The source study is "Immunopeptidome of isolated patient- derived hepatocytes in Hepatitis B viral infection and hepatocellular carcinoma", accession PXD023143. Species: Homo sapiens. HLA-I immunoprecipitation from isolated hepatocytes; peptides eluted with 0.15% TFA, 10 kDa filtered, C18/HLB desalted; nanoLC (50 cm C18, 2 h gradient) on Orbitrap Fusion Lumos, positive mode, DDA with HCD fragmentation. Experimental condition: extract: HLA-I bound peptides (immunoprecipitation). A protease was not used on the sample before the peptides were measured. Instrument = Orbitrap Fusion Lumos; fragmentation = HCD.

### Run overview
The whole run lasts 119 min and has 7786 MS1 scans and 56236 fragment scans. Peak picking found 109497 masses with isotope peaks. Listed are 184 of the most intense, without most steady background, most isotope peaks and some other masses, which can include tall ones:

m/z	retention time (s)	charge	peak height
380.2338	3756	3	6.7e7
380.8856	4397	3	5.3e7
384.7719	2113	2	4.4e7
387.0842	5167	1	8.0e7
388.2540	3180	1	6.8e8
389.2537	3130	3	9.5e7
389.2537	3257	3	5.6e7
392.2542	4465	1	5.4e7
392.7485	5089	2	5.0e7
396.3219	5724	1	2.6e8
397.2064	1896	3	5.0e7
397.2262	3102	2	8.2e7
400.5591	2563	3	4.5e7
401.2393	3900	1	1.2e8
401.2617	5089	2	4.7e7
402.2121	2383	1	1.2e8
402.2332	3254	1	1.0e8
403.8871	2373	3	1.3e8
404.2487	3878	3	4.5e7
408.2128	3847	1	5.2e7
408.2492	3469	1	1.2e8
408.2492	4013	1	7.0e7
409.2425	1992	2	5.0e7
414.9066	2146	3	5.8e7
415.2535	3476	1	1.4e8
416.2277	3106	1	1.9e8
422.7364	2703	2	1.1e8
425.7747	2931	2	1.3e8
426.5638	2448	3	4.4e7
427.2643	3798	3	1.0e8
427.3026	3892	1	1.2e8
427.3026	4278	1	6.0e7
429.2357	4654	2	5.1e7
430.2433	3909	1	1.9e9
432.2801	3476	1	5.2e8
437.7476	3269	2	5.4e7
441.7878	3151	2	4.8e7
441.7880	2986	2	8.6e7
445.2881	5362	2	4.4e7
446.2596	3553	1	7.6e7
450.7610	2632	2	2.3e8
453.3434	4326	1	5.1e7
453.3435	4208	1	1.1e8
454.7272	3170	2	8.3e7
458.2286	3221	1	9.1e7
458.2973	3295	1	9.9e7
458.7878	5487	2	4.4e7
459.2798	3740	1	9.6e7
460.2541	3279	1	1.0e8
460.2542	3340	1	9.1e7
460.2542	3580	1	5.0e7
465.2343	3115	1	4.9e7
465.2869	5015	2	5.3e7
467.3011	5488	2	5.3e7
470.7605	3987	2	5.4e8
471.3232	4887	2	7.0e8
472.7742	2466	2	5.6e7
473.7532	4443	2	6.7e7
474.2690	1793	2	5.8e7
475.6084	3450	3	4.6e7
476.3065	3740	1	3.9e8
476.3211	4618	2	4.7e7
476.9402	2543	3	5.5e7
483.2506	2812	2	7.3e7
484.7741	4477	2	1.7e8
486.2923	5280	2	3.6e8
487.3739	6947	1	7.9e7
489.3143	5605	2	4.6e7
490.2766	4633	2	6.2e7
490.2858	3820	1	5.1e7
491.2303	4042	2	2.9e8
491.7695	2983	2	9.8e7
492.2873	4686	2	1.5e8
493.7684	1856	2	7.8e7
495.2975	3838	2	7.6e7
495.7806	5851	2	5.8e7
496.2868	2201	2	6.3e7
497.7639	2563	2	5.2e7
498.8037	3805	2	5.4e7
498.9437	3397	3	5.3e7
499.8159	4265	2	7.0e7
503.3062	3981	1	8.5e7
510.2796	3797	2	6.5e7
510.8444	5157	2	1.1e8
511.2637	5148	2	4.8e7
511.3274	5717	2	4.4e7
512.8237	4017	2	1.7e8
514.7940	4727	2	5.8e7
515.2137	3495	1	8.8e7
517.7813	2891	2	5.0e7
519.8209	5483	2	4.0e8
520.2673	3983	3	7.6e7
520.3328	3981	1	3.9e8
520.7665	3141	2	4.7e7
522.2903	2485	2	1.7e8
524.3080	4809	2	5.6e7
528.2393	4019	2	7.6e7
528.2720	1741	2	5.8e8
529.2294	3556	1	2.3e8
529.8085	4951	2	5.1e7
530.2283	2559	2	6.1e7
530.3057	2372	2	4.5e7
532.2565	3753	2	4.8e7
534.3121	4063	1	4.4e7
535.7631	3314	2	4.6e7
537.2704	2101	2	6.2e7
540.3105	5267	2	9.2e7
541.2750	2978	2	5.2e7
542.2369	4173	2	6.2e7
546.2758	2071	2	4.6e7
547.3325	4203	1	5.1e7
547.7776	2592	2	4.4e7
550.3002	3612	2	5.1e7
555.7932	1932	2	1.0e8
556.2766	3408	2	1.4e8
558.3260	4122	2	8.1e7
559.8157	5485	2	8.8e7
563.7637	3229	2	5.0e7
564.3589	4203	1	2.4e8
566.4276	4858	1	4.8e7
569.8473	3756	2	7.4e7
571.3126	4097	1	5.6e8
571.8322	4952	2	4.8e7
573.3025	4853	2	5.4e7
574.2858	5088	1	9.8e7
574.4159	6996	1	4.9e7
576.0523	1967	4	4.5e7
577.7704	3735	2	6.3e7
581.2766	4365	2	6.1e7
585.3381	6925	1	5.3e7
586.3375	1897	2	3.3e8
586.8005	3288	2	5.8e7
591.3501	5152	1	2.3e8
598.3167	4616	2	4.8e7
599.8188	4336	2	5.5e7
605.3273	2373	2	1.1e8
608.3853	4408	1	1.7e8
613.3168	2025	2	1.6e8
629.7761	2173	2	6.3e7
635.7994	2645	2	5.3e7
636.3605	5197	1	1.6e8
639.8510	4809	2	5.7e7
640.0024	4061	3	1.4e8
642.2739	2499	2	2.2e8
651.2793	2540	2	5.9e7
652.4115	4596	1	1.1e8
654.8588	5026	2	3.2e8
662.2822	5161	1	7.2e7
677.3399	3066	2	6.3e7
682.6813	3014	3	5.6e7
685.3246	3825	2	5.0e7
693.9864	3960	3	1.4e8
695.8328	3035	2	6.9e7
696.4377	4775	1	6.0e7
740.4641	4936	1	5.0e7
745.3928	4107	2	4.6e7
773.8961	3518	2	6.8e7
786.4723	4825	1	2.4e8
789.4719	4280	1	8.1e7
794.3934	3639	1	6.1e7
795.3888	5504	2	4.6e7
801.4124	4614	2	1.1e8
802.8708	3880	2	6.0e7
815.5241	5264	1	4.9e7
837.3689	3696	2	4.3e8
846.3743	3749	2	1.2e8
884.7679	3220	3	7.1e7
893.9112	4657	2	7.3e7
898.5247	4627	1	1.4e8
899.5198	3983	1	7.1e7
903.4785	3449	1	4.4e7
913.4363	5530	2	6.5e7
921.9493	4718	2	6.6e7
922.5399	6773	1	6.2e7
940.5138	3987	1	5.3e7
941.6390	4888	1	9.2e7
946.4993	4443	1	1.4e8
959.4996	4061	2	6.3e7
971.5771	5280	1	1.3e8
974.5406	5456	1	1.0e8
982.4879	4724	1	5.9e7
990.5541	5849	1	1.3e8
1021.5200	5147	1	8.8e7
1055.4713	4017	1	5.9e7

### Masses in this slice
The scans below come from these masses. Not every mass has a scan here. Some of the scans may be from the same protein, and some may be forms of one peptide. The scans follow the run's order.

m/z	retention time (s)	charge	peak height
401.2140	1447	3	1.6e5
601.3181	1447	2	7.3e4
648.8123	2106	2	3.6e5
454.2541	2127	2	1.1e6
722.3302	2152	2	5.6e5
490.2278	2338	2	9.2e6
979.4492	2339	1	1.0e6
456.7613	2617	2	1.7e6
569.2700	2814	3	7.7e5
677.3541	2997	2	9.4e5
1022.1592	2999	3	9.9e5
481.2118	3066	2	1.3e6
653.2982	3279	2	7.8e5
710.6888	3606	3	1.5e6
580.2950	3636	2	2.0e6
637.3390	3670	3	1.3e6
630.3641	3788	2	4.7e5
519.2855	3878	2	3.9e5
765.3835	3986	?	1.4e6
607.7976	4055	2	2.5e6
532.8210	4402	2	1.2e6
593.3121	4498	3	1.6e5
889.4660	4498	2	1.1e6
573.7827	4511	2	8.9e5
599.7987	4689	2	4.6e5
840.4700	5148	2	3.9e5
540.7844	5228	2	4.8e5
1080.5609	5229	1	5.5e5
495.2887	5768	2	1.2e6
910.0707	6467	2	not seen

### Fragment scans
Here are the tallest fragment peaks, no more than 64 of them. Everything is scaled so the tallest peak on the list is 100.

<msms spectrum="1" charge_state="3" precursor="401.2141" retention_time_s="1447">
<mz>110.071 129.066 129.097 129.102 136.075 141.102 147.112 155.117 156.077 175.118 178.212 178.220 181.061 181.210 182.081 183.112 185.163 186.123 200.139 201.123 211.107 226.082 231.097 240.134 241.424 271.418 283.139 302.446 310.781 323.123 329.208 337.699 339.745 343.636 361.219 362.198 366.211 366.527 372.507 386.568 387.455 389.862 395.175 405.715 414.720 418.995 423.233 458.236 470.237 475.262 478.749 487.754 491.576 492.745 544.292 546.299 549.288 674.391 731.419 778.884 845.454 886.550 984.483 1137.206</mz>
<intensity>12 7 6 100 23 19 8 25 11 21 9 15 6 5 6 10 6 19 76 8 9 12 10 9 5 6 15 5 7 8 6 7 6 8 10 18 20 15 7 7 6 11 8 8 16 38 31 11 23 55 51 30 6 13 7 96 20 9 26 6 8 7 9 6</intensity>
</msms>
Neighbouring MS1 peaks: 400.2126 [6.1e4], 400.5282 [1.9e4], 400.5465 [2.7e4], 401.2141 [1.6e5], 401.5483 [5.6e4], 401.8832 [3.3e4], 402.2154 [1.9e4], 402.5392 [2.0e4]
Peaks accounted for: 175.118 y1+ +R | 361.219 y3+ +SV | 475.262 y4+ +N | 546.299 y5+ +A | 674.391 y6+ +K | 337.699 y6++ | 731.419 y7+ +G | 366.211 y7++ | 845.454 y8+ +N | 423.233 y8++ | 487.754 y9++ +E | 544.292 y10++ +I | 458.236 y4-NH3+ | 414.720 y8-NH3++ | 478.749 y9-H2O++ | 211.107 b2-NH3+ | 200.139 a2+ | 186.123 internal-GK
Potential peptides: {"NIENGKANSVR": "very high"}

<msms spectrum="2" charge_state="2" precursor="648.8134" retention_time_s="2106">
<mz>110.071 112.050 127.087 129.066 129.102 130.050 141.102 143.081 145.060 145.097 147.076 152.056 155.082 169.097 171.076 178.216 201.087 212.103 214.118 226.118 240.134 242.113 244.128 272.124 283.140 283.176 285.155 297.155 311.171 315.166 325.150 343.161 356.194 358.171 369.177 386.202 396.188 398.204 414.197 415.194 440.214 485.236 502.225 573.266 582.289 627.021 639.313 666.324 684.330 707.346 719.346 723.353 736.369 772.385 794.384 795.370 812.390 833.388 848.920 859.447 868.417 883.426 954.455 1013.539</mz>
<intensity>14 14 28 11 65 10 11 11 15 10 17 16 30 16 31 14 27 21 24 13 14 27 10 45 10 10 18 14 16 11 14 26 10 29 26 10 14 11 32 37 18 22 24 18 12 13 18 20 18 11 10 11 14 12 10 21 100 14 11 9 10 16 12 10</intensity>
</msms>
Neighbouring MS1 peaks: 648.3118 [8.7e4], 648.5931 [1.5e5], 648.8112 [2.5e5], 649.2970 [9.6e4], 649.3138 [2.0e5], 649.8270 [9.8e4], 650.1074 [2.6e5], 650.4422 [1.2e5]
Peaks accounted for: 147.076 y1+ +Q | 358.171 y3+ +PN | 415.194 y4+ +G | 502.225 y5+ +S | 573.266 y6+ +A | 812.390 y9+ +PAA | 883.426 y10+ +A | 954.455 y11+ +A | 201.087 b2+ +AE | 272.124 b3+ +A | 343.161 b4+ +A | 414.197 b5+ +A | 485.236 b6+ +A | 582.289 b7+ +P | 129.066 y1-H2O+ | 130.050 y1-NH3+ | 794.384 y9-H2O+ | 795.370 y9-NH3+ | 325.150 b4-H2O+ | 396.188 b5-H2O+ | 244.128 a3+ | 315.166 a4+ | 386.202 a5+ | 127.087 internal-GP-CO | 141.102 internal-AP-CO | 143.081 internal-AA | 145.060 internal-SG | 155.082 internal-GP | 169.097 internal-AP | 212.103 internal-PN | 214.118 internal-AAA | 240.134 internal-AAP | 242.113 internal-SGP | 285.155 internal-AAAA | 311.171 internal-AAAP | 398.204 internal-PAAAS
Potential peptides: {"AEAAAAPAAASGPNQ": "very high"}

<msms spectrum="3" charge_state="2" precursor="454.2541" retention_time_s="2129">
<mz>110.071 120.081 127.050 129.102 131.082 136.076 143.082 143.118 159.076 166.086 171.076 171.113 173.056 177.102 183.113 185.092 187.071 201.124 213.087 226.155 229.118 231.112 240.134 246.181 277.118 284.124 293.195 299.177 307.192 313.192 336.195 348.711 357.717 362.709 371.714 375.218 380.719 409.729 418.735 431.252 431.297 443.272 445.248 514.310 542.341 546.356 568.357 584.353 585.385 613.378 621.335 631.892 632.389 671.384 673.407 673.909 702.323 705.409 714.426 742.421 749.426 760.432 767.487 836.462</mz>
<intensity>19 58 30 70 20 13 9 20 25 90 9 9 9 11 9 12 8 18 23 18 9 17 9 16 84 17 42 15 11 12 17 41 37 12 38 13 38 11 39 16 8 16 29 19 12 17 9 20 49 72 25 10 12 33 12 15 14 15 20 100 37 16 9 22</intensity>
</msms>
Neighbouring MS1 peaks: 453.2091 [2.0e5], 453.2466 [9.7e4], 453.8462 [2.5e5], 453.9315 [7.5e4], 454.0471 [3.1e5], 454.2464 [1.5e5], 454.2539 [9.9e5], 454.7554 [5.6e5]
Peaks accounted for: 166.086 y1+ +F | 621.335 y5+ | 749.426 y6+ +K | 375.218 y6++ | 836.462 y7+ +S | 418.735 y7++ | 159.076 b2+ +AS | 443.272 b4+ +KR | 514.310 b5+ +A | 613.378 b6+ +V | 307.192 b6++ | 742.421 b7+ +E | 371.714 b7++ | 277.118 y2-H2O+ | 409.729 y7-H2O++ | 362.709 b7-H2O++ | 131.082 a2+ | 585.385 a6+ | 714.426 a7+ | 445.248 precursor-H2O++ | 143.118 internal-AV-CO | 171.113 internal-AV | 201.124 internal-VE-CO | 229.118 internal-VE | 120.081 imm F
Potential peptides: {"ASKRAVEF": "very high"}

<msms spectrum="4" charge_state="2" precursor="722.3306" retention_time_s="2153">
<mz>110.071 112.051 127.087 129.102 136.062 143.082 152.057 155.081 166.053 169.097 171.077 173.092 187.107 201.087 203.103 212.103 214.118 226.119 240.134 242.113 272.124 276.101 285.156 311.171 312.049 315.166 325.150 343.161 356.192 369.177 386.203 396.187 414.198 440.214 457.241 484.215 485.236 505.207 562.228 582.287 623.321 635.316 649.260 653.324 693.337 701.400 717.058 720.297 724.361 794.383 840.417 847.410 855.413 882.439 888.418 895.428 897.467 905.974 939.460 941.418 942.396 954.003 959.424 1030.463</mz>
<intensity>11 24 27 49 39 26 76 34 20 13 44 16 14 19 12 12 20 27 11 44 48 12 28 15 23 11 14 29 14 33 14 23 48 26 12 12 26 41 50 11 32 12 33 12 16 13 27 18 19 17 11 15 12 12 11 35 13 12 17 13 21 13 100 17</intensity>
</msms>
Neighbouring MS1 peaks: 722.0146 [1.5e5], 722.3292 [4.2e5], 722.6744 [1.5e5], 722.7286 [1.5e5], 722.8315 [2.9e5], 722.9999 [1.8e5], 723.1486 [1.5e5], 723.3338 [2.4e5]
Compared with scan 2, this peptide measures about 147.03 Da heavier. Shared peaks include scan 2's b2+, b3+, b4+, b5+, b6+ and b7+. Moved by the same mass: that scan's y3+ to 505.207 (y4+ here), y4+ to 562.228 (y5+ here), y5+ to 649.260 (y6+ here), y6+ to 720.297 (y7+ here), y9+ to 959.424 (y10+ here).
Peaks accounted for: 166.053 y1+ +M[Oxidation] | 505.207 y4+ +PNQ | 562.228 y5+ +G | 649.260 y6+ +S | 720.297 y7+ +A | 959.424 y10+ +PAA | 1030.463 y11+ +A | 201.087 b2+ +AE | 272.124 b3+ +A | 343.161 b4+ +A | 414.198 b5+ +A | 485.236 b6+ +A | 582.287 b7+ +P | 653.324 b8+ +A | 724.361 b9+ +A | 882.439 b11+ +AS | 939.460 b12+ +G | 276.101 y2-H2O+ | 895.428 y10-CH4SO+ | 941.418 y10-H2O+ | 942.396 y10-NH3+ | 325.150 b4-H2O+ | 396.187 b5-H2O+ | 635.316 b8-H2O+ | 173.092 a2+ | 315.166 a4+ | 386.203 a5+ | 457.241 a6+ | 127.087 internal-GP-CO | 143.082 internal-AA | 155.081 internal-GP | 169.097 internal-AP | 212.103 internal-PN | 214.118 internal-AAA | 240.134 internal-AAP | 242.113 internal-SGP | 285.156 internal-AAAA | 311.171 internal-AAAP
Potential peptides: {"AEAAAAPAAASGPNQM[Oxidation]": "very high"}

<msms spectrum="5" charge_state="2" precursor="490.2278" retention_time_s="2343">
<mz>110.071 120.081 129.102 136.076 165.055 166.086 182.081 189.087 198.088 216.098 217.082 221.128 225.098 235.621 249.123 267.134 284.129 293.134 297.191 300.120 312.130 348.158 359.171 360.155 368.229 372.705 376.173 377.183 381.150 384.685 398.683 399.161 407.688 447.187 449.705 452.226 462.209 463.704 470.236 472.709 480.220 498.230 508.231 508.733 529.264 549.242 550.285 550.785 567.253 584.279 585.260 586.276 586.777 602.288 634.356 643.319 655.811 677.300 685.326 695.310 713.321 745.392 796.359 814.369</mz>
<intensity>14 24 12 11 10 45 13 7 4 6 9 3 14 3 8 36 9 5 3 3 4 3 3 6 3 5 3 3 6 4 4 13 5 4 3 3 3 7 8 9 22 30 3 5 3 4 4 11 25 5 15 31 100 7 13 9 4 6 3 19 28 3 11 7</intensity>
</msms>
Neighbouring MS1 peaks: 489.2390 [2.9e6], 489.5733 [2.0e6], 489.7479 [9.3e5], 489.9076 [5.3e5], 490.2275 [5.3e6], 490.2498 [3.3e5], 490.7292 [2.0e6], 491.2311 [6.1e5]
Peaks accounted for: 166.086 y1+ +F | 267.134 y2+ +T | 225.098 b2+ +HS | 312.130 b3+ +S | 399.161 b4+ +S | 498.230 b5+ +V | 585.260 b6+ +S | 293.134 b6++ | 713.321 b7+ +Q | 814.369 b8+ +T | 407.688 b8++ | 249.123 y2-H2O+ | 377.183 y3-H2O+ | 381.150 b4-H2O+ | 480.220 b5-H2O+ | 567.253 b6-H2O+ | 284.129 b6-H2O++ | 695.310 b7-H2O+ | 348.158 b7-H2O++ | 796.359 b8-H2O+ | 398.683 b8-H2O++ | 470.236 a5+ | 685.326 a7+ | 198.088 internal-SQ-H2O | 216.098 internal-SQ | 110.071 imm H | 120.081 imm F
Potential peptides: {"HSSSVSQTF": "very high"}

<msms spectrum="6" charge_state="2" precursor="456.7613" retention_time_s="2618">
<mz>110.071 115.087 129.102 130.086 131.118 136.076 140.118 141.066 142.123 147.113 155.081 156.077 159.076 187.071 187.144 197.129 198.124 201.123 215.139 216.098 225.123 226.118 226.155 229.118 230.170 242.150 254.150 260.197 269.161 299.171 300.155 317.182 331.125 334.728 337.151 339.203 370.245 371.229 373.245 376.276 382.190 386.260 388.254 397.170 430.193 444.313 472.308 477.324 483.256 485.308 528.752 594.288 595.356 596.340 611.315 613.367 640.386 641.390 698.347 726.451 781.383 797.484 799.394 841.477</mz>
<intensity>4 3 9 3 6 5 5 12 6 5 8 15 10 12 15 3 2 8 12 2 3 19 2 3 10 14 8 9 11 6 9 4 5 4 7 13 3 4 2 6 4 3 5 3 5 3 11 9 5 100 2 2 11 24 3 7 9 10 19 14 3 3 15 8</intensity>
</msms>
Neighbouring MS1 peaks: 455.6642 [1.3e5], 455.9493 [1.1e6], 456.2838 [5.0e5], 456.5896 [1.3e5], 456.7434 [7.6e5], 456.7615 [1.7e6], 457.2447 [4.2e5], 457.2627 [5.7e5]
Peaks accounted for: 147.113 y1+ +K | 260.197 y2+ +L | 388.254 y3+ +Q | 485.308 y4+ +P | 613.367 y5+ +Q | 726.451 y6+ +L | 841.477 y7+ +D | 187.071 b2+ +AD | 300.155 b3+ +L | 129.102 y1-H2O+ | 130.086 y1-NH3+ | 370.245 y3-H2O+ | 371.229 y3-NH3+ | 596.340 y5-NH3+ | 159.076 a2+ | 339.203 internal-LQP
Potential peptides: {"ADLQPQLK": "very high"}

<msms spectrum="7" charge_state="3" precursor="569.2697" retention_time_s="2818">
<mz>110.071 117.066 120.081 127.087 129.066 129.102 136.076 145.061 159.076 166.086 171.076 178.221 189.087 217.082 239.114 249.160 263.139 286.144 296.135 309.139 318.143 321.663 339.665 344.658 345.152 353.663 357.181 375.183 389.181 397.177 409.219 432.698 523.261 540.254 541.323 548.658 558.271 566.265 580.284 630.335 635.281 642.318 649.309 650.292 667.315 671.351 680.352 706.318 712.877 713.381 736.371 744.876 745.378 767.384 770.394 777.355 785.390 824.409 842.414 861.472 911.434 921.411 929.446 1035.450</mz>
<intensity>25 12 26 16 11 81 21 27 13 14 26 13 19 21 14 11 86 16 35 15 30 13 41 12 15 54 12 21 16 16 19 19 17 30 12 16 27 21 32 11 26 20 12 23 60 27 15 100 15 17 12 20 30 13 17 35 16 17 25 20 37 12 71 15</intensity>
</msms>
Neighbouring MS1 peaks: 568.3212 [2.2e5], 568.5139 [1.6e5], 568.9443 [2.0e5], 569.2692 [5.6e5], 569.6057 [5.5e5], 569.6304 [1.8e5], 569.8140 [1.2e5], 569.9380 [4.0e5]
Peaks accounted for: 166.086 y1+ +F | 263.139 y2+ +P | 558.271 y5+ +GHT | 671.351 y6+ +L | 785.390 y7+ +N | 842.414 y8+ +G | 929.446 y9+ +S | 145.061 b2+ +SG | 635.281 b6+ | 318.143 b6++ | 706.318 b7+ +A | 353.663 b7++ | 777.355 b8+ +A | 389.181 b8++ | 432.698 b9++ +S | 921.411 b10+ +G | 1035.450 b11+ +N | 540.254 y5-H2O+ | 767.384 y7-H2O+ | 824.409 y8-H2O+ | 911.434 y9-H2O+ | 309.139 b6-H2O++ | 642.318 b7-CH4SO+ | 344.658 b7-H2O++ | 345.152 b7-NH3++ | 117.066 a2+ | 159.076 internal-AS | 239.114 internal-HT | 296.135 internal-GHT | 409.219 internal-LGHT | 110.071 imm H | 120.081 imm F
Potential peptides: {"SGQKSM[Oxidation]AASGNLGHTPF": "very high"}

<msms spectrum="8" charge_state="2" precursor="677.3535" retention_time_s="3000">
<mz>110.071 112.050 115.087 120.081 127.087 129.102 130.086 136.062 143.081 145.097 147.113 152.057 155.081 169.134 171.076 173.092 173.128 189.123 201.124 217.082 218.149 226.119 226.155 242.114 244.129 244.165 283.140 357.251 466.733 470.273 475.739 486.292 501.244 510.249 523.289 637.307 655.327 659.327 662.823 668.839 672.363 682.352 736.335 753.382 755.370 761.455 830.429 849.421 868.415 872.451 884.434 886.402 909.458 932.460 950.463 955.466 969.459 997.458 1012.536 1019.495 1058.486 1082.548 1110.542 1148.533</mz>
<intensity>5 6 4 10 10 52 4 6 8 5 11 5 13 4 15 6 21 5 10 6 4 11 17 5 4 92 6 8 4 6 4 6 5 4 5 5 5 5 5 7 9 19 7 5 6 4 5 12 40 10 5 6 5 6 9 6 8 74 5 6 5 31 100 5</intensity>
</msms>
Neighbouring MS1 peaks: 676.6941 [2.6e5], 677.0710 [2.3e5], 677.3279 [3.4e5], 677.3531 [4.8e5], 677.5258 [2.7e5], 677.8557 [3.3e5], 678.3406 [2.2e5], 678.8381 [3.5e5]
Peaks accounted for: 147.113 y1+ +K | 244.165 y2+ +P | 357.251 y3+ +L | 486.292 y4+ +E | 884.434 y8+ | 955.466 y9+ +A | 470.273 b4+ | 682.352 b6+ +PD | 753.382 b7+ +A | 868.415 b8+ +D | 997.458 b9+ +E | 1110.542 b10+ +L | 129.102 y1-H2O+ | 130.086 y1-NH3+ | 226.155 y2-H2O+ | 655.327 y6-NH3+ | 969.459 a9+ | 1082.548 a10+ | 668.839 precursor-NH3++
Potential peptides: {"RLEAPDADELPK": "very high"}

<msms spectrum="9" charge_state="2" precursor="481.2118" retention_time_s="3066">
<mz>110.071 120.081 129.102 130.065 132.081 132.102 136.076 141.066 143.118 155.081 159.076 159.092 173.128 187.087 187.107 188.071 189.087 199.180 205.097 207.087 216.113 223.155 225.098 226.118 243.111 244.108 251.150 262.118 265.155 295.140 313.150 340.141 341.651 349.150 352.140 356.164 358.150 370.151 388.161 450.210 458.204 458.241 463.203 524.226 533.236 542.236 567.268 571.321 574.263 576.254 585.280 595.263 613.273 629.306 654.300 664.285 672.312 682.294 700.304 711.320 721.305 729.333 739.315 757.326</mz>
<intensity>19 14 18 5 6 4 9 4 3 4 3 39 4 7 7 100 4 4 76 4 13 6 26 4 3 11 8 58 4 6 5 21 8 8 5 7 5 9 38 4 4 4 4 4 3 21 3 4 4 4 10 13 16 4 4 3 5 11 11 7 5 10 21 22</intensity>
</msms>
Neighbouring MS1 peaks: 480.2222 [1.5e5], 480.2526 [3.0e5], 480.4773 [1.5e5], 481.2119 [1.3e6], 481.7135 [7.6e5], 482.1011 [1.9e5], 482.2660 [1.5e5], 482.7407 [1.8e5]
Peaks accounted for: 205.097 y1+ +W | 262.118 y2+ +G | 349.150 y3+ +S | 574.263 y6+ +PGA | 225.098 b2+ +HS | 388.161 b3+ +Y | 243.111 b4++ +P | 542.236 b5+ +G | 613.273 b6+ +A | 700.304 b7+ +S | 757.326 b8+ +G | 187.087 y1-H2O+ | 244.108 y2-H2O+ | 207.087 b2-H2O+ | 370.151 b3-H2O+ | 524.226 b5-H2O+ | 595.263 b6-H2O+ | 682.294 b7-H2O+ | 341.651 b7-H2O++ | 739.315 b8-H2O+ | 585.280 a6+ | 672.312 a7+ | 729.333 a8+ | 141.066 internal-AS-H2O | 155.081 internal-PG | 159.076 internal-AS | 226.118 internal-PGA | 313.150 internal-PGAS | 110.071 imm H | 136.076 imm Y | 159.092 imm W
Potential peptides: {"HSYPGASGW": "very high"}

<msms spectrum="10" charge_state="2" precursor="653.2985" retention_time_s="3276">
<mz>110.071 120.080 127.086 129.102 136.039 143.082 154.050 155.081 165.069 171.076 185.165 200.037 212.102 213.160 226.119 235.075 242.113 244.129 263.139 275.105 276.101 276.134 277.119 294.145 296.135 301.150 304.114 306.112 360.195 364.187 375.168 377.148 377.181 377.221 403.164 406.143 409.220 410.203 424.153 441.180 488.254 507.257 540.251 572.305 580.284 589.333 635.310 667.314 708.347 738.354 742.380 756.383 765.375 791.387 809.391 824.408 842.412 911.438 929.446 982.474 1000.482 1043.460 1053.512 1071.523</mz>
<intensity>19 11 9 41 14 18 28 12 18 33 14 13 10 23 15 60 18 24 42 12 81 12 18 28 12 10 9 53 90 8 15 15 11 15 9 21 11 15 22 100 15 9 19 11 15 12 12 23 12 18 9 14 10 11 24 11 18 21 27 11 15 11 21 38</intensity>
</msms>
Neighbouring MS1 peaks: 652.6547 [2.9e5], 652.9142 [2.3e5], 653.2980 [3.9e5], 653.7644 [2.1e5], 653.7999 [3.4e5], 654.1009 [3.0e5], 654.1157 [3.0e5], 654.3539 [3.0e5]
Against scan 7, the neutral mass is about 400.20 Da lighter. Recurring here: scan 7's y2+, y8+ and y9+. Moved by the same mass: scan 7's b6+ to 235.075 (b2+ here), b7+ to 306.112 (b3+ here), b8+ to 377.148 (b4+ here).
Peaks accounted for: 263.139 y2+ +PF | 364.187 y3+ +T | 842.412 y8+ | 929.446 y9+ +S | 1000.482 y10+ +A | 1071.523 y11+ +A | 235.075 b2+ +SM[Oxidation] | 306.112 b3+ +A | 377.148 b4+ +A | 1043.460 b11+ | 540.251 y5-H2O+ | 824.408 y8-H2O+ | 911.438 y9-H2O+ | 982.474 y10-H2O+ | 1053.512 y11-H2O+ | 171.076 b2-CH4SO+ | 242.113 b3-CH4SO+ | 296.135 internal-GHT | 409.220 internal-LGHT | 110.071 imm H | 120.080 imm F
Potential peptides: {"SM[Oxidation]AASGNLGHTPF": "very high"}

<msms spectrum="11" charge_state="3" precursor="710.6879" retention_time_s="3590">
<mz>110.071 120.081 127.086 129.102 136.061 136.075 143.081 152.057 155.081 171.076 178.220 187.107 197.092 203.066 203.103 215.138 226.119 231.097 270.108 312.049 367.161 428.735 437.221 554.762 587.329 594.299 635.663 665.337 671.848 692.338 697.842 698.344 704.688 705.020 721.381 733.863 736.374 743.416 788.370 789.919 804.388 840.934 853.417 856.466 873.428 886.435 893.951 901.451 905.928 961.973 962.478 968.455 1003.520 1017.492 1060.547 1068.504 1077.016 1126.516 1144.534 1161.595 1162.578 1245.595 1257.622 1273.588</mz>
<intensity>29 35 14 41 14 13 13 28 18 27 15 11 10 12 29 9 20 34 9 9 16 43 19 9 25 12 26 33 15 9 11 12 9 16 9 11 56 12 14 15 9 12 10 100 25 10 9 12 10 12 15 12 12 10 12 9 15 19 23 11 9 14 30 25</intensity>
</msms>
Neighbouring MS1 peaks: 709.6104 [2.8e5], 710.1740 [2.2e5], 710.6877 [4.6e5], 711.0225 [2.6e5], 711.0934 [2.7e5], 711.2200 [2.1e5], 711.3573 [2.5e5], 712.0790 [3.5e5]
Peaks accounted for: 594.299 y5+ | 665.337 y6+ +A | 736.374 y7+ +A | 873.428 y8+ +H | 437.221 y8++ | 671.848 y12++ | 721.381 y13++ +V | 789.919 y14++ +H | 635.663 y17+++ +PQT | 788.370 b7+ | 901.451 b8+ +I | 1144.534 b10+ +EN | 1257.622 b11+ +L | 697.842 b12++ +H | 1126.516 b10-H2O+ | 704.688 precursor-H2O+++ | 705.020 precursor-NH3+++ | 110.071 imm H | 136.075 imm Y | 698.344 b12++ M+1
Potential peptides: {"[Gln->pyro-Glu]-QNPQTHVIENLHAAAYRNA": "very high"}

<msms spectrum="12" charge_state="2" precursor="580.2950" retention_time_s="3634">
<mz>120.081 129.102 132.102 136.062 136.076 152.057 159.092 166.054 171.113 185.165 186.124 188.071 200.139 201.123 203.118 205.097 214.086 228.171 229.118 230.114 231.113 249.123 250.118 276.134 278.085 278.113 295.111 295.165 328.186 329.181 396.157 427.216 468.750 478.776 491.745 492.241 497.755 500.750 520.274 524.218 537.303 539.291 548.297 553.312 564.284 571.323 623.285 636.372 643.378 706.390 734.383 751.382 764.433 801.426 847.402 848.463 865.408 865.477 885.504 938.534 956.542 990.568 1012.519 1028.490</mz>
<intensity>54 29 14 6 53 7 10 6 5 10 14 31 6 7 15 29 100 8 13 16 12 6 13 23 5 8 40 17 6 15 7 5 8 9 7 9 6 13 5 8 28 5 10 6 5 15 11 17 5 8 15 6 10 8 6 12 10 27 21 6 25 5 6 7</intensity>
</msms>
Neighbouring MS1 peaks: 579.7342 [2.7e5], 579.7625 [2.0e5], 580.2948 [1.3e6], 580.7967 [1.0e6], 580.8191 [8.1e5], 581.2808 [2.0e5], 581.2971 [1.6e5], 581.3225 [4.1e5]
Peaks accounted for: 132.102 y1+ +L | 295.165 y2+ +Y | 537.303 y4+ +KN | 636.372 y5+ +V | 764.433 y6+ +Q | 865.477 y7+ +T | 1012.519 y8+ +M[Oxidation] | 295.111 b2+ +FM[Oxidation] | 396.157 b3+ +T | 524.218 b4+ +Q | 623.285 b5+ +V | 751.382 b6+ +K | 1028.490 b8+ +NY | 520.274 y4-NH3+ | 497.755 y8-H2O++ | 231.113 b2-CH4SO+ | 801.426 b7-CH4SO+ | 548.297 precursor-CH4SO++ | 329.181 internal-TQV | 120.081 imm F | 136.076 imm Y
Potential peptides: {"FM[Oxidation]TQVKNYL": "very high"}

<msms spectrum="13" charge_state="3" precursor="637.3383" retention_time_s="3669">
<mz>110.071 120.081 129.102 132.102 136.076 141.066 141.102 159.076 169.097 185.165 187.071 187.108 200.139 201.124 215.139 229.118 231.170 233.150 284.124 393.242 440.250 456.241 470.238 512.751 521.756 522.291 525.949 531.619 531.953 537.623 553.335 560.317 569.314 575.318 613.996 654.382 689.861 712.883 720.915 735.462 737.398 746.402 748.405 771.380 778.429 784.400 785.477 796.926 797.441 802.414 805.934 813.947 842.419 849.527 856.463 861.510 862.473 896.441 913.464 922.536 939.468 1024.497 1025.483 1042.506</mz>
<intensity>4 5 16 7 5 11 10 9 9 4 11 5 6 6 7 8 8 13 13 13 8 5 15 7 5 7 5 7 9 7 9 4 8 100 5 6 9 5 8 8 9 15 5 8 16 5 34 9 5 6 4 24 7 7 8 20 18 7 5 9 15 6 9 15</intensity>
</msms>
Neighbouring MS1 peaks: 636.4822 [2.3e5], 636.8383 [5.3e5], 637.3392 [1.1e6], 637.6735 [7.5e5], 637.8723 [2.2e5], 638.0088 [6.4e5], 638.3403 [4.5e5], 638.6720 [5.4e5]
Peaks accounted for: 132.102 y1+ +I | 233.150 y2+ +T | 785.477 y7+ | 393.242 y7++ | 922.536 y8+ +H | 720.915 y12++ | 778.429 y13++ +D | 813.947 y14++ +A | 862.473 y15++ +P | 575.318 y15+++ | 187.071 b2+ +AD | 284.124 b3+ +P | 215.139 y2-H2O+ | 159.076 a2+ | 440.250 internal-PVDK | 553.335 internal-PVDKL | 654.382 internal-PVDKLT | 110.071 imm H | 136.076 imm Y
Potential peptides: {"ADPADYNKIHPVDKLTI": "very high"}

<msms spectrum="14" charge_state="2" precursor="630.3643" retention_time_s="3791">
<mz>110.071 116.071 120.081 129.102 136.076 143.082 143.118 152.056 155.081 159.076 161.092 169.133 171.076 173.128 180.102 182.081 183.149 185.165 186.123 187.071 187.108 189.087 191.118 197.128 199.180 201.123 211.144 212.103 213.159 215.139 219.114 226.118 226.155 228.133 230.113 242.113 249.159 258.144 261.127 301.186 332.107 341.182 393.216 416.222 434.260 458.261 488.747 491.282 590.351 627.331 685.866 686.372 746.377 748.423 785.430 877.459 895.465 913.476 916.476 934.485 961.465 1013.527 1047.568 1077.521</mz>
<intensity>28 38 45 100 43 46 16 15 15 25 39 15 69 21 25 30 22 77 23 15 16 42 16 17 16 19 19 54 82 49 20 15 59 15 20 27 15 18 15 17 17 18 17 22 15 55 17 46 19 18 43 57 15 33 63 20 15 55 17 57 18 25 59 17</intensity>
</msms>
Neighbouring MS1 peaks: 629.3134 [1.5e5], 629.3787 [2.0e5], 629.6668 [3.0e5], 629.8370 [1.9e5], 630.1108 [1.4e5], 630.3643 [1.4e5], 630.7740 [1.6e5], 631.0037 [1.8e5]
Peaks accounted for: 434.260 y4+ | 491.282 y5+ +G | 590.351 y6+ +V | 748.423 y8+ +SA | 877.459 y9+ +E | 934.485 y10+ +G | 1047.568 y11+ +L | 213.159 b2+ +VL | 201.123 y2-H2O+ | 916.476 y10-H2O+ | 185.165 a2+ | 228.133 internal-AVG | 258.144 internal-SAV
Potential peptides: {"VLLGESAVGKSSL": "very high"}

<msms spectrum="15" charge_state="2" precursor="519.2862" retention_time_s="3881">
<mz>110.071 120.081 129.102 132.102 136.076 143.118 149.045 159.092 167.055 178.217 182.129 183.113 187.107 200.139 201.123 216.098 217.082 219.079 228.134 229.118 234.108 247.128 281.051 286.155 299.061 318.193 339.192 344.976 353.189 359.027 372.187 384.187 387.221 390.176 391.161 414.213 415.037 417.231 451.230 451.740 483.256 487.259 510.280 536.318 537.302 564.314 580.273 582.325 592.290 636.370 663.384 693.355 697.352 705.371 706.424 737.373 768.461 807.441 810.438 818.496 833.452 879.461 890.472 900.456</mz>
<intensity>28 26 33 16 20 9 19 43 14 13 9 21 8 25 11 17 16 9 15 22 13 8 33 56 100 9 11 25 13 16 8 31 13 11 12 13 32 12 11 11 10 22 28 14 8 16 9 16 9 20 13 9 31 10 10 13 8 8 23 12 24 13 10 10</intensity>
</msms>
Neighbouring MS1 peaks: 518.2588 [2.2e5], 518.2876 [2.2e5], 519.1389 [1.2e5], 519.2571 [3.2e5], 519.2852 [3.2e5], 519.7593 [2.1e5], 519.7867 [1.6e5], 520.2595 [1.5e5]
Peaks accounted for: 247.128 y2+ +EV | 384.187 y3+ +H | 483.256 y4+ +V | 582.325 y5+ +V | 697.352 y6+ +D | 810.438 y7+ +L | 228.134 b2+ +QV | 229.118 y2-H2O+ | 564.314 y5-H2O+ | 537.302 b5-H2O+ | 636.370 b6-H2O+ | 387.221 b7-H2O++ | 451.740 b8-H2O++ | 200.139 a2+ | 510.280 precursor-H2O++ | 451.230 internal-DVVH | 110.071 imm H
Potential peptides: {"QVLDVVHEV": "very high"}

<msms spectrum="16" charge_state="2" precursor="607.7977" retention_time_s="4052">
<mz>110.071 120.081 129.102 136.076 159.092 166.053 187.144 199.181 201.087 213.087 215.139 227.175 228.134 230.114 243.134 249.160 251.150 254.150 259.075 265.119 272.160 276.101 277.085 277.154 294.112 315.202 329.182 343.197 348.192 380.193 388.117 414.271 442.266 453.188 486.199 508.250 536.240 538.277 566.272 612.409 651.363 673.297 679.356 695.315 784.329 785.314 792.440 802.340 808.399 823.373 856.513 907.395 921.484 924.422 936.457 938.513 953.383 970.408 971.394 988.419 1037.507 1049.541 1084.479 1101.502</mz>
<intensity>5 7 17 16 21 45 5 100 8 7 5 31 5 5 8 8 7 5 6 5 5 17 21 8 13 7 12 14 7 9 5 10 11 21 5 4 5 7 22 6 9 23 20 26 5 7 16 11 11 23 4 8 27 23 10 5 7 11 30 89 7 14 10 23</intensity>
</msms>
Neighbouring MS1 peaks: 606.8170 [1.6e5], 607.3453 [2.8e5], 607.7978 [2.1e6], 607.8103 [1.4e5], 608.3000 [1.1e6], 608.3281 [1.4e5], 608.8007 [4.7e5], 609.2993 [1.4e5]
Peaks accounted for: 166.053 y1+ +M[Oxidation] | 294.112 y2+ +Q | 536.240 y4+ +LE | 673.297 y5+ +H | 802.340 y6+ +E | 988.419 y7+ +W | 1101.502 y8+ +L | 227.175 b2+ +IL | 679.356 b5+ +WEH | 792.440 b6+ +L | 921.484 b7+ +E | 1049.541 b8+ +Q | 230.114 y2-CH4SO+ | 276.101 y2-H2O+ | 277.085 y2-NH3+ | 784.329 y6-H2O+ | 785.314 y6-NH3+ | 924.422 y7-CH4SO+ | 970.408 y7-H2O+ | 971.394 y7-NH3+ | 486.199 y7-NH3++ | 1037.507 y8-CH4SO+ | 1084.479 y8-NH3+ | 199.181 a2+ | 651.363 a5+ | 215.139 internal-LE-CO | 243.134 internal-LE | 251.150 internal-HL | 380.193 internal-EHL | 453.188 internal-WEH | 508.250 internal-HLEQ | 566.272 internal-LWEH | 110.071 imm H | 159.092 imm W
Potential peptides: {"ILWEHLEQM[Oxidation]": "very high"}

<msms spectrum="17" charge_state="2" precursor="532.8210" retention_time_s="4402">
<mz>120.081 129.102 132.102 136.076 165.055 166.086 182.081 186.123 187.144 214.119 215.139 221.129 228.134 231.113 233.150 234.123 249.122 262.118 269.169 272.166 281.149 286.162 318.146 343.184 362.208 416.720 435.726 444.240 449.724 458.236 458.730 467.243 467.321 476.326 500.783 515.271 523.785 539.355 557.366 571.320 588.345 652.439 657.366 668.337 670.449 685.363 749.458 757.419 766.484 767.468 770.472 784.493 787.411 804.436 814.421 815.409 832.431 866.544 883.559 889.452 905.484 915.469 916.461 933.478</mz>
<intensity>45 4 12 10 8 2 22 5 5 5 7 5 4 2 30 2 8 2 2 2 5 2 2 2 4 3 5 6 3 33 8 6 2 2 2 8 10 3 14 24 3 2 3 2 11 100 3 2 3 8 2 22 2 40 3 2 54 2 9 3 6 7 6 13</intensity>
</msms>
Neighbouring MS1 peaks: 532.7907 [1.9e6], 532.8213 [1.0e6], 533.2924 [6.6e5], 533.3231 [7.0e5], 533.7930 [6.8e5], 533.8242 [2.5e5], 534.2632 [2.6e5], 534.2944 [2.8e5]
Peaks accounted for: 182.081 y1+ +Y | 281.149 y2+ +V | 557.366 b5+ | 670.449 b6+ +I | 784.493 b7+ +N | 883.559 b8+ +V | 539.355 b5-H2O+ | 652.439 b6-H2O+ | 766.484 b7-H2O+ | 767.468 b7-NH3+ | 136.076 imm Y
Potential peptides: {"KTLTLINVY": "very high"}
Likely co-fragmented peptide: RVSDINFTL [z=2] - 132.102 y1+ | 233.150 y2+ | 458.236 b4+ | 571.320 b5+ | 685.363 b6+ | 832.431 b7+ | 933.478 b8+

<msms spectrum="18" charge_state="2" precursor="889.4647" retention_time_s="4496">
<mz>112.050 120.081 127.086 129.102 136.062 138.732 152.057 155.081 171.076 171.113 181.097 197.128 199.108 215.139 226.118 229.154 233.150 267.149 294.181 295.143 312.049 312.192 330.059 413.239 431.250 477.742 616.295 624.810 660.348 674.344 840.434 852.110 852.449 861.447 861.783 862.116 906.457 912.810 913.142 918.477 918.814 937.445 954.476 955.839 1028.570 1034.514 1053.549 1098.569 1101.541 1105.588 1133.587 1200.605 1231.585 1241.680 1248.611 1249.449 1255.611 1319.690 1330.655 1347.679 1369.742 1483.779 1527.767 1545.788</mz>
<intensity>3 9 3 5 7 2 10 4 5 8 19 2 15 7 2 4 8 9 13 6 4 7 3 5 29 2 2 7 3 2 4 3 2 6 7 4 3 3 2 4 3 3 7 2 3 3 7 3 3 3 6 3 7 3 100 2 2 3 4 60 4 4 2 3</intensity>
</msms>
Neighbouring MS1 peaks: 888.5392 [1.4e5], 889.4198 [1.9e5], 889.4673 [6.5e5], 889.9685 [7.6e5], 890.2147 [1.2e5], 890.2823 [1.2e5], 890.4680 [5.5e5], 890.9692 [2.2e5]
Peaks accounted for: 233.150 y2+ +LT | 431.250 y4+ +PT | 1028.570 y9+ | 1241.680 y11+ +NV | 1369.742 y13+ +GA | 1483.779 y14+ +N | 295.143 b2+ +FF | 906.457 b8+ | 1034.514 b9+ +Q | 1133.587 b10+ +V | 1248.611 b11+ +D | 624.810 b11++ | 1347.679 b12+ +V | 674.344 b12++ | 1545.788 b14+ +PT | 215.139 y2-H2O+ | 413.239 y4-H2O+ | 1231.585 b11-NH3+ | 616.295 b11-NH3++ | 1330.655 b12-NH3+ | 1527.767 b14-H2O+ | 267.149 a2+ | 1105.588 a10+ | 1319.690 a12+ | 171.113 internal-PT-CO | 181.097 internal-PT-H2O | 197.128 internal-VP | 199.108 internal-PT | 294.181 internal-PTL-H2O | 312.192 internal-PTL | 120.081 imm F
Potential peptides: {"FFNGANVRQVDVPTLT": "very high"}

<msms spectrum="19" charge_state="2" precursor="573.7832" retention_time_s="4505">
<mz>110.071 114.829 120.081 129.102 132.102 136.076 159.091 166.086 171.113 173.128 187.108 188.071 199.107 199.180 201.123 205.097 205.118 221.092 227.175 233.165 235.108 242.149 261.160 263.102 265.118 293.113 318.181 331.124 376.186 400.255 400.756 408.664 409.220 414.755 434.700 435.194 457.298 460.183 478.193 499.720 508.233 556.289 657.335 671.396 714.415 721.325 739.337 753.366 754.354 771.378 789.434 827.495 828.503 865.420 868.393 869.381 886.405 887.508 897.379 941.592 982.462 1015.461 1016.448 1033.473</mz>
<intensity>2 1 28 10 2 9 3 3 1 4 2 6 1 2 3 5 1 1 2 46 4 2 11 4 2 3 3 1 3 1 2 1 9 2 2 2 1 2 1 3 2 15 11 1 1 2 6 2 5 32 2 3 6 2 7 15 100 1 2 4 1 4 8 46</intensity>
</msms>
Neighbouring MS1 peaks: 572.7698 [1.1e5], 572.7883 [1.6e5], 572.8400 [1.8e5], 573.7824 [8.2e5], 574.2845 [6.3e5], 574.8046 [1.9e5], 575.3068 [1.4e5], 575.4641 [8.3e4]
Peaks accounted for: 166.086 y1+ +F | 409.220 y3+ +SR | 556.289 y4+ +F | 657.335 y5+ +T | 771.378 y6+ +N | 886.405 y7+ +D | 1033.473 y8+ +F | 261.160 b2+ +IF | 376.186 b3+ +D | 753.366 y6-H2O+ | 754.354 y6-NH3+ | 868.393 y7-H2O+ | 869.381 y7-NH3+ | 434.700 y7-H2O++ | 435.194 y7-NH3++ | 1015.461 y8-H2O+ | 1016.448 y8-NH3+ | 508.233 y8-H2O++ | 721.325 b6-NH3+ | 233.165 a2+ | 235.108 internal-FS | 263.102 internal-FD | 331.124 internal-DNT | 478.193 internal-FDNT | 120.081 imm F
Potential peptides: {"IFDNTFSRF": "very high"}

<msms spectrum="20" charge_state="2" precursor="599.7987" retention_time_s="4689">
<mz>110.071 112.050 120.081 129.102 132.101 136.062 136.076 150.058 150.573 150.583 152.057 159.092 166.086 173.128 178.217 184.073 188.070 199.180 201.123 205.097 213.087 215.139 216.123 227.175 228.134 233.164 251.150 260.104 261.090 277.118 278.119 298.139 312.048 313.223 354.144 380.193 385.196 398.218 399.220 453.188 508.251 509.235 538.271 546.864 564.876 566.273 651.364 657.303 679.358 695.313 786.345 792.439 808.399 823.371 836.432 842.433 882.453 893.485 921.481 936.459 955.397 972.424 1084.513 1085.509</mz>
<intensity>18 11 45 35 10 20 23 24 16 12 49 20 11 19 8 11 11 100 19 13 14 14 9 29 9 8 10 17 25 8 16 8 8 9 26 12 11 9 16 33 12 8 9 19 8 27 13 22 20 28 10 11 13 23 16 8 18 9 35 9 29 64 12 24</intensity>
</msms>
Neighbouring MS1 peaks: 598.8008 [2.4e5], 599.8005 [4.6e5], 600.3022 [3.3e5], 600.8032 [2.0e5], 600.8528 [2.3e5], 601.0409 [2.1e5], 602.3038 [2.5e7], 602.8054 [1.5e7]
Relative to scan 16, the neutral mass is about 16.00 Da lighter. Recurring here: scan 16's b2+, b5+, b6+ and b7+. Shifted by that mass: scan 16's y1+ to 150.058, y2+ to 278.119, y5+ to 657.303, y6+ to 786.345, y7+ to 972.424.
Peaks accounted for: 150.058 y1+ +M | 278.119 y2+ +Q | 657.303 y5+ +HLE | 786.345 y6+ +E | 972.424 y7+ +W | 1085.509 y8+ +L | 227.175 b2+ +IL | 679.358 b5+ +WEH | 792.439 b6+ +L | 921.481 b7+ +E | 260.104 y2-H2O+ | 261.090 y2-NH3+ | 955.397 y7-NH3+ | 199.180 a2+ | 651.364 a5+ | 893.485 a7+ | 380.193 internal-EHL | 453.188 internal-WEH | 508.251 internal-HLEQ | 509.235 internal-EHLE | 566.273 internal-LWEH | 110.071 imm H | 159.092 imm W
Potential peptides: {"ILWEHLEQM": "very high"}

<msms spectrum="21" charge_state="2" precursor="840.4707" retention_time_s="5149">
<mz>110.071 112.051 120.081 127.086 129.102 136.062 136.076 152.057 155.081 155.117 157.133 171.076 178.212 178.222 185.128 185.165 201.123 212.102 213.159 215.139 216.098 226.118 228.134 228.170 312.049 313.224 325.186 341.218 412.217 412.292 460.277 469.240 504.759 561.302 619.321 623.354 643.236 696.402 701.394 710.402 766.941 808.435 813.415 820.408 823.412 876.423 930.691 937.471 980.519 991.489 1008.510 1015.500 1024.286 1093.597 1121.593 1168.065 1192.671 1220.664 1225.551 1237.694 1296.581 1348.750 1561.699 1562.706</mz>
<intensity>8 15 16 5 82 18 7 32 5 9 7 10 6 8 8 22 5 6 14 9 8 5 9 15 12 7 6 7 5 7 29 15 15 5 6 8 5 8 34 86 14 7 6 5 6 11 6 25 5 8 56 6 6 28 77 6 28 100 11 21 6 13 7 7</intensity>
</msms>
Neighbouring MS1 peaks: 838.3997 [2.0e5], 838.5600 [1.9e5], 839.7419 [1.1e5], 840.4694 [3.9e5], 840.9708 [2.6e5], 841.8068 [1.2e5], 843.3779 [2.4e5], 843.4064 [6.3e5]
Peaks accounted for: 460.277 y4+ | 623.354 b5+ | 808.435 b7+ +AN | 937.471 b8+ +E | 469.240 b8++ | 1008.510 b9+ +A | 504.759 b9++ | 1121.593 b10+ +L | 561.302 b10++ | 1220.664 b11+ +V | 1348.750 b12+ +K | 710.402 b13++ +A | 766.941 b14++ +L | 991.489 b9-NH3+ | 701.394 b13-H2O++ | 980.519 a9+ | 1093.597 a10+ | 1192.671 a11+ | 157.133 internal-AL-CO | 185.128 internal-AL | 185.165 internal-LV-CO | 213.159 internal-LV | 228.170 internal-VK | 313.224 internal-KAL | 412.292 internal-ALVK
Potential peptides: {"[Gln->pyro-Glu]-QIRIEANEALVKALE": "very high"}

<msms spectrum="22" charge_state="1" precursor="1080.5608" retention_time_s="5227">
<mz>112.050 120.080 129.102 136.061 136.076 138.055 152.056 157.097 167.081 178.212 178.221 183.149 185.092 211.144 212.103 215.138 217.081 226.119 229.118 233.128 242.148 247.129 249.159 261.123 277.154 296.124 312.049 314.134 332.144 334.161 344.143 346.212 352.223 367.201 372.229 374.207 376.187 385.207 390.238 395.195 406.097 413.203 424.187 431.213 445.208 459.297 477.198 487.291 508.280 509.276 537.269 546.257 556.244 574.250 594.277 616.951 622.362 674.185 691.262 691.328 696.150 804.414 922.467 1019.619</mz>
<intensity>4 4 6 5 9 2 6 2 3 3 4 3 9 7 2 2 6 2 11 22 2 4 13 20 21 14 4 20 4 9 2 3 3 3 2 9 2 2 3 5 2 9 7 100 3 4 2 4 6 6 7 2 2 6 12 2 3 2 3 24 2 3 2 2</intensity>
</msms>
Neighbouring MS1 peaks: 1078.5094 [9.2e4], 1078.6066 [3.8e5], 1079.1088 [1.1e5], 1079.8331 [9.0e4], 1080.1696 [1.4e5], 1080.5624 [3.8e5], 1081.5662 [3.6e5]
Peaks accounted for: 247.129 y2+ +EV | 334.161 y3+ +S | 431.213 y4+ +P | 594.277 y5+ +Y | 691.328 y6+ +P | 804.414 y7+ +L | 277.154 b2+ +YL | 390.238 b3+ +L | 487.291 b4+ +P | 229.118 y2-H2O+ | 413.203 y4-H2O+ | 249.159 a2+ | 459.297 a4+ | 157.097 internal-PS-CO | 167.081 internal-PS-H2O | 183.149 internal-LP-CO | 185.092 internal-PS | 211.144 internal-LP | 217.081 internal-SE | 233.128 internal-PY-CO | 261.123 internal-PY | 296.124 internal-PSE-H2O | 314.134 internal-PSE | 374.207 internal-LPY | 445.208 internal-PYPS | 477.198 internal-YPSE | 574.250 internal-PYPSE | 136.076 imm Y
Potential peptides: {"YLLPYPSEV": "very high"}

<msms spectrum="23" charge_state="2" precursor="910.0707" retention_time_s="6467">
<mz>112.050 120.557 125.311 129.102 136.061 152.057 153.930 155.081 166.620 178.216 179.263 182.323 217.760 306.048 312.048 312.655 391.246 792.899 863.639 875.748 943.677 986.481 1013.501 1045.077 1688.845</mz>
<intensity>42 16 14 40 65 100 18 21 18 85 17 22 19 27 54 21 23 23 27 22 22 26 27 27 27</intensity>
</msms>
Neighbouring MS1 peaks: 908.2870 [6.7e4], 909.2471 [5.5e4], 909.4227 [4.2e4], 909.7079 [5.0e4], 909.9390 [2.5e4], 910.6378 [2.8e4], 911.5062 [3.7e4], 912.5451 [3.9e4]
Peaks accounted for: no ion series assigned
Potential peptides: none found

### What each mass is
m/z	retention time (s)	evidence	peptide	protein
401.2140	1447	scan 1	NIENGKANSVR	ACO2
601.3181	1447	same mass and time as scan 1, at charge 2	NIENGKANSVR	ACO2
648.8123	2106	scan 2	AEAAAAPAAASGPNQ	ATP5F1D
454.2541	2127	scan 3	ASKRAVEF	RAB5C
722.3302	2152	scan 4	AEAAAAPAAASGPNQM[Oxidation]	ATP5F1D
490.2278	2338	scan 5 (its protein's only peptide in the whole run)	HSSSVSQTF	GATA4 (rests on one peptide)
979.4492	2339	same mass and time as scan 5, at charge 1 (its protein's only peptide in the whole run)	HSSSVSQTF	GATA4 (rests on one peptide)
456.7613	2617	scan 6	ADLQPQLK	UQCRC2
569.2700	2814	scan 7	SGQKSM[Oxidation]AASGNLGHTPF	UQCRC2
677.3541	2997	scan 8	RLEAPDADELPK	ACO2
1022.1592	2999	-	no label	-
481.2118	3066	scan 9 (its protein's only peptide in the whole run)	HSYPGASGW	TAOK1 (rests on one peptide)
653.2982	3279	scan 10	SM[Oxidation]AASGNLGHTPF	UQCRC2
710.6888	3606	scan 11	[Gln->pyro-Glu]-QNPQTHVIENLHAAAYRNA	UQCRC2
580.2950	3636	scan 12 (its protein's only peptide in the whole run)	FM[Oxidation]TQVKNYL	RIN2 (rests on one peptide)
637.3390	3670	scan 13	ADPADYNKIHPVDKLTI	ACO2
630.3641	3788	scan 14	VLLGESAVGKSSL	RAB5C (or a close relative)
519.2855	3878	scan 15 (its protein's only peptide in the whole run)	QVLDVVHEV	KALRN (rests on one peptide)
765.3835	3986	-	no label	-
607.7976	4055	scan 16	ILWEHLEQM[Oxidation]	ETS2
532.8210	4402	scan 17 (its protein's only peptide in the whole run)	KTLTLINVY	APEX2 (rests on one peptide)
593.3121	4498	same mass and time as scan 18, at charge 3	FFNGANVRQVDVPTLT	ATP5F1D
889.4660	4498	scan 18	FFNGANVRQVDVPTLT	ATP5F1D
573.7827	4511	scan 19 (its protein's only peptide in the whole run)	IFDNTFSRF	FYCO1 (rests on one peptide)
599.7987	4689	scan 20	ILWEHLEQM	ETS2
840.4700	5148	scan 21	[Gln->pyro-Glu]-QIRIEANEALVKALE	ATP5F1D
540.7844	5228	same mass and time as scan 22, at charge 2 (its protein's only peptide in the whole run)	YLLPYPSEV	PIK3C2G (rests on one peptide)
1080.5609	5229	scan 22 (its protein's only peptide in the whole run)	YLLPYPSEV	PIK3C2G (rests on one peptide)
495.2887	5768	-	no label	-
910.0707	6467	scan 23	no label	-

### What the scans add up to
- Scans 1, 8 and 13: 3 peptides of Aconitate hydratase, mitochondrial (ACO2, Q99798). These scans cover residues 523-534, 623-633 and 710-726 of its 780 residues.
- Scans 2, 4, 18 and 21: 4 peptides of ATP synthase F(1) complex subunit delta, mitochondrial (ATP5F1D, P30049). These scans cover residues 23-38, 49-64 and 154-168 of its 168 residues.
- Scans 3 and 14: 2 peptides of Ras-related protein Rab-5C (RAB5C, P51148). These scans cover residues 25-37 and 139-146 of its 216 residues. 1 of the peptides could also come from a close relative.
- Scans 6, 7, 10 and 11: 4 peptides of Cytochrome b-c1 complex subunit 2, mitochondrial (UQCRC2, P22695). These scans cover residues 152-159, 167-185 and 433-449 of its 453 residues.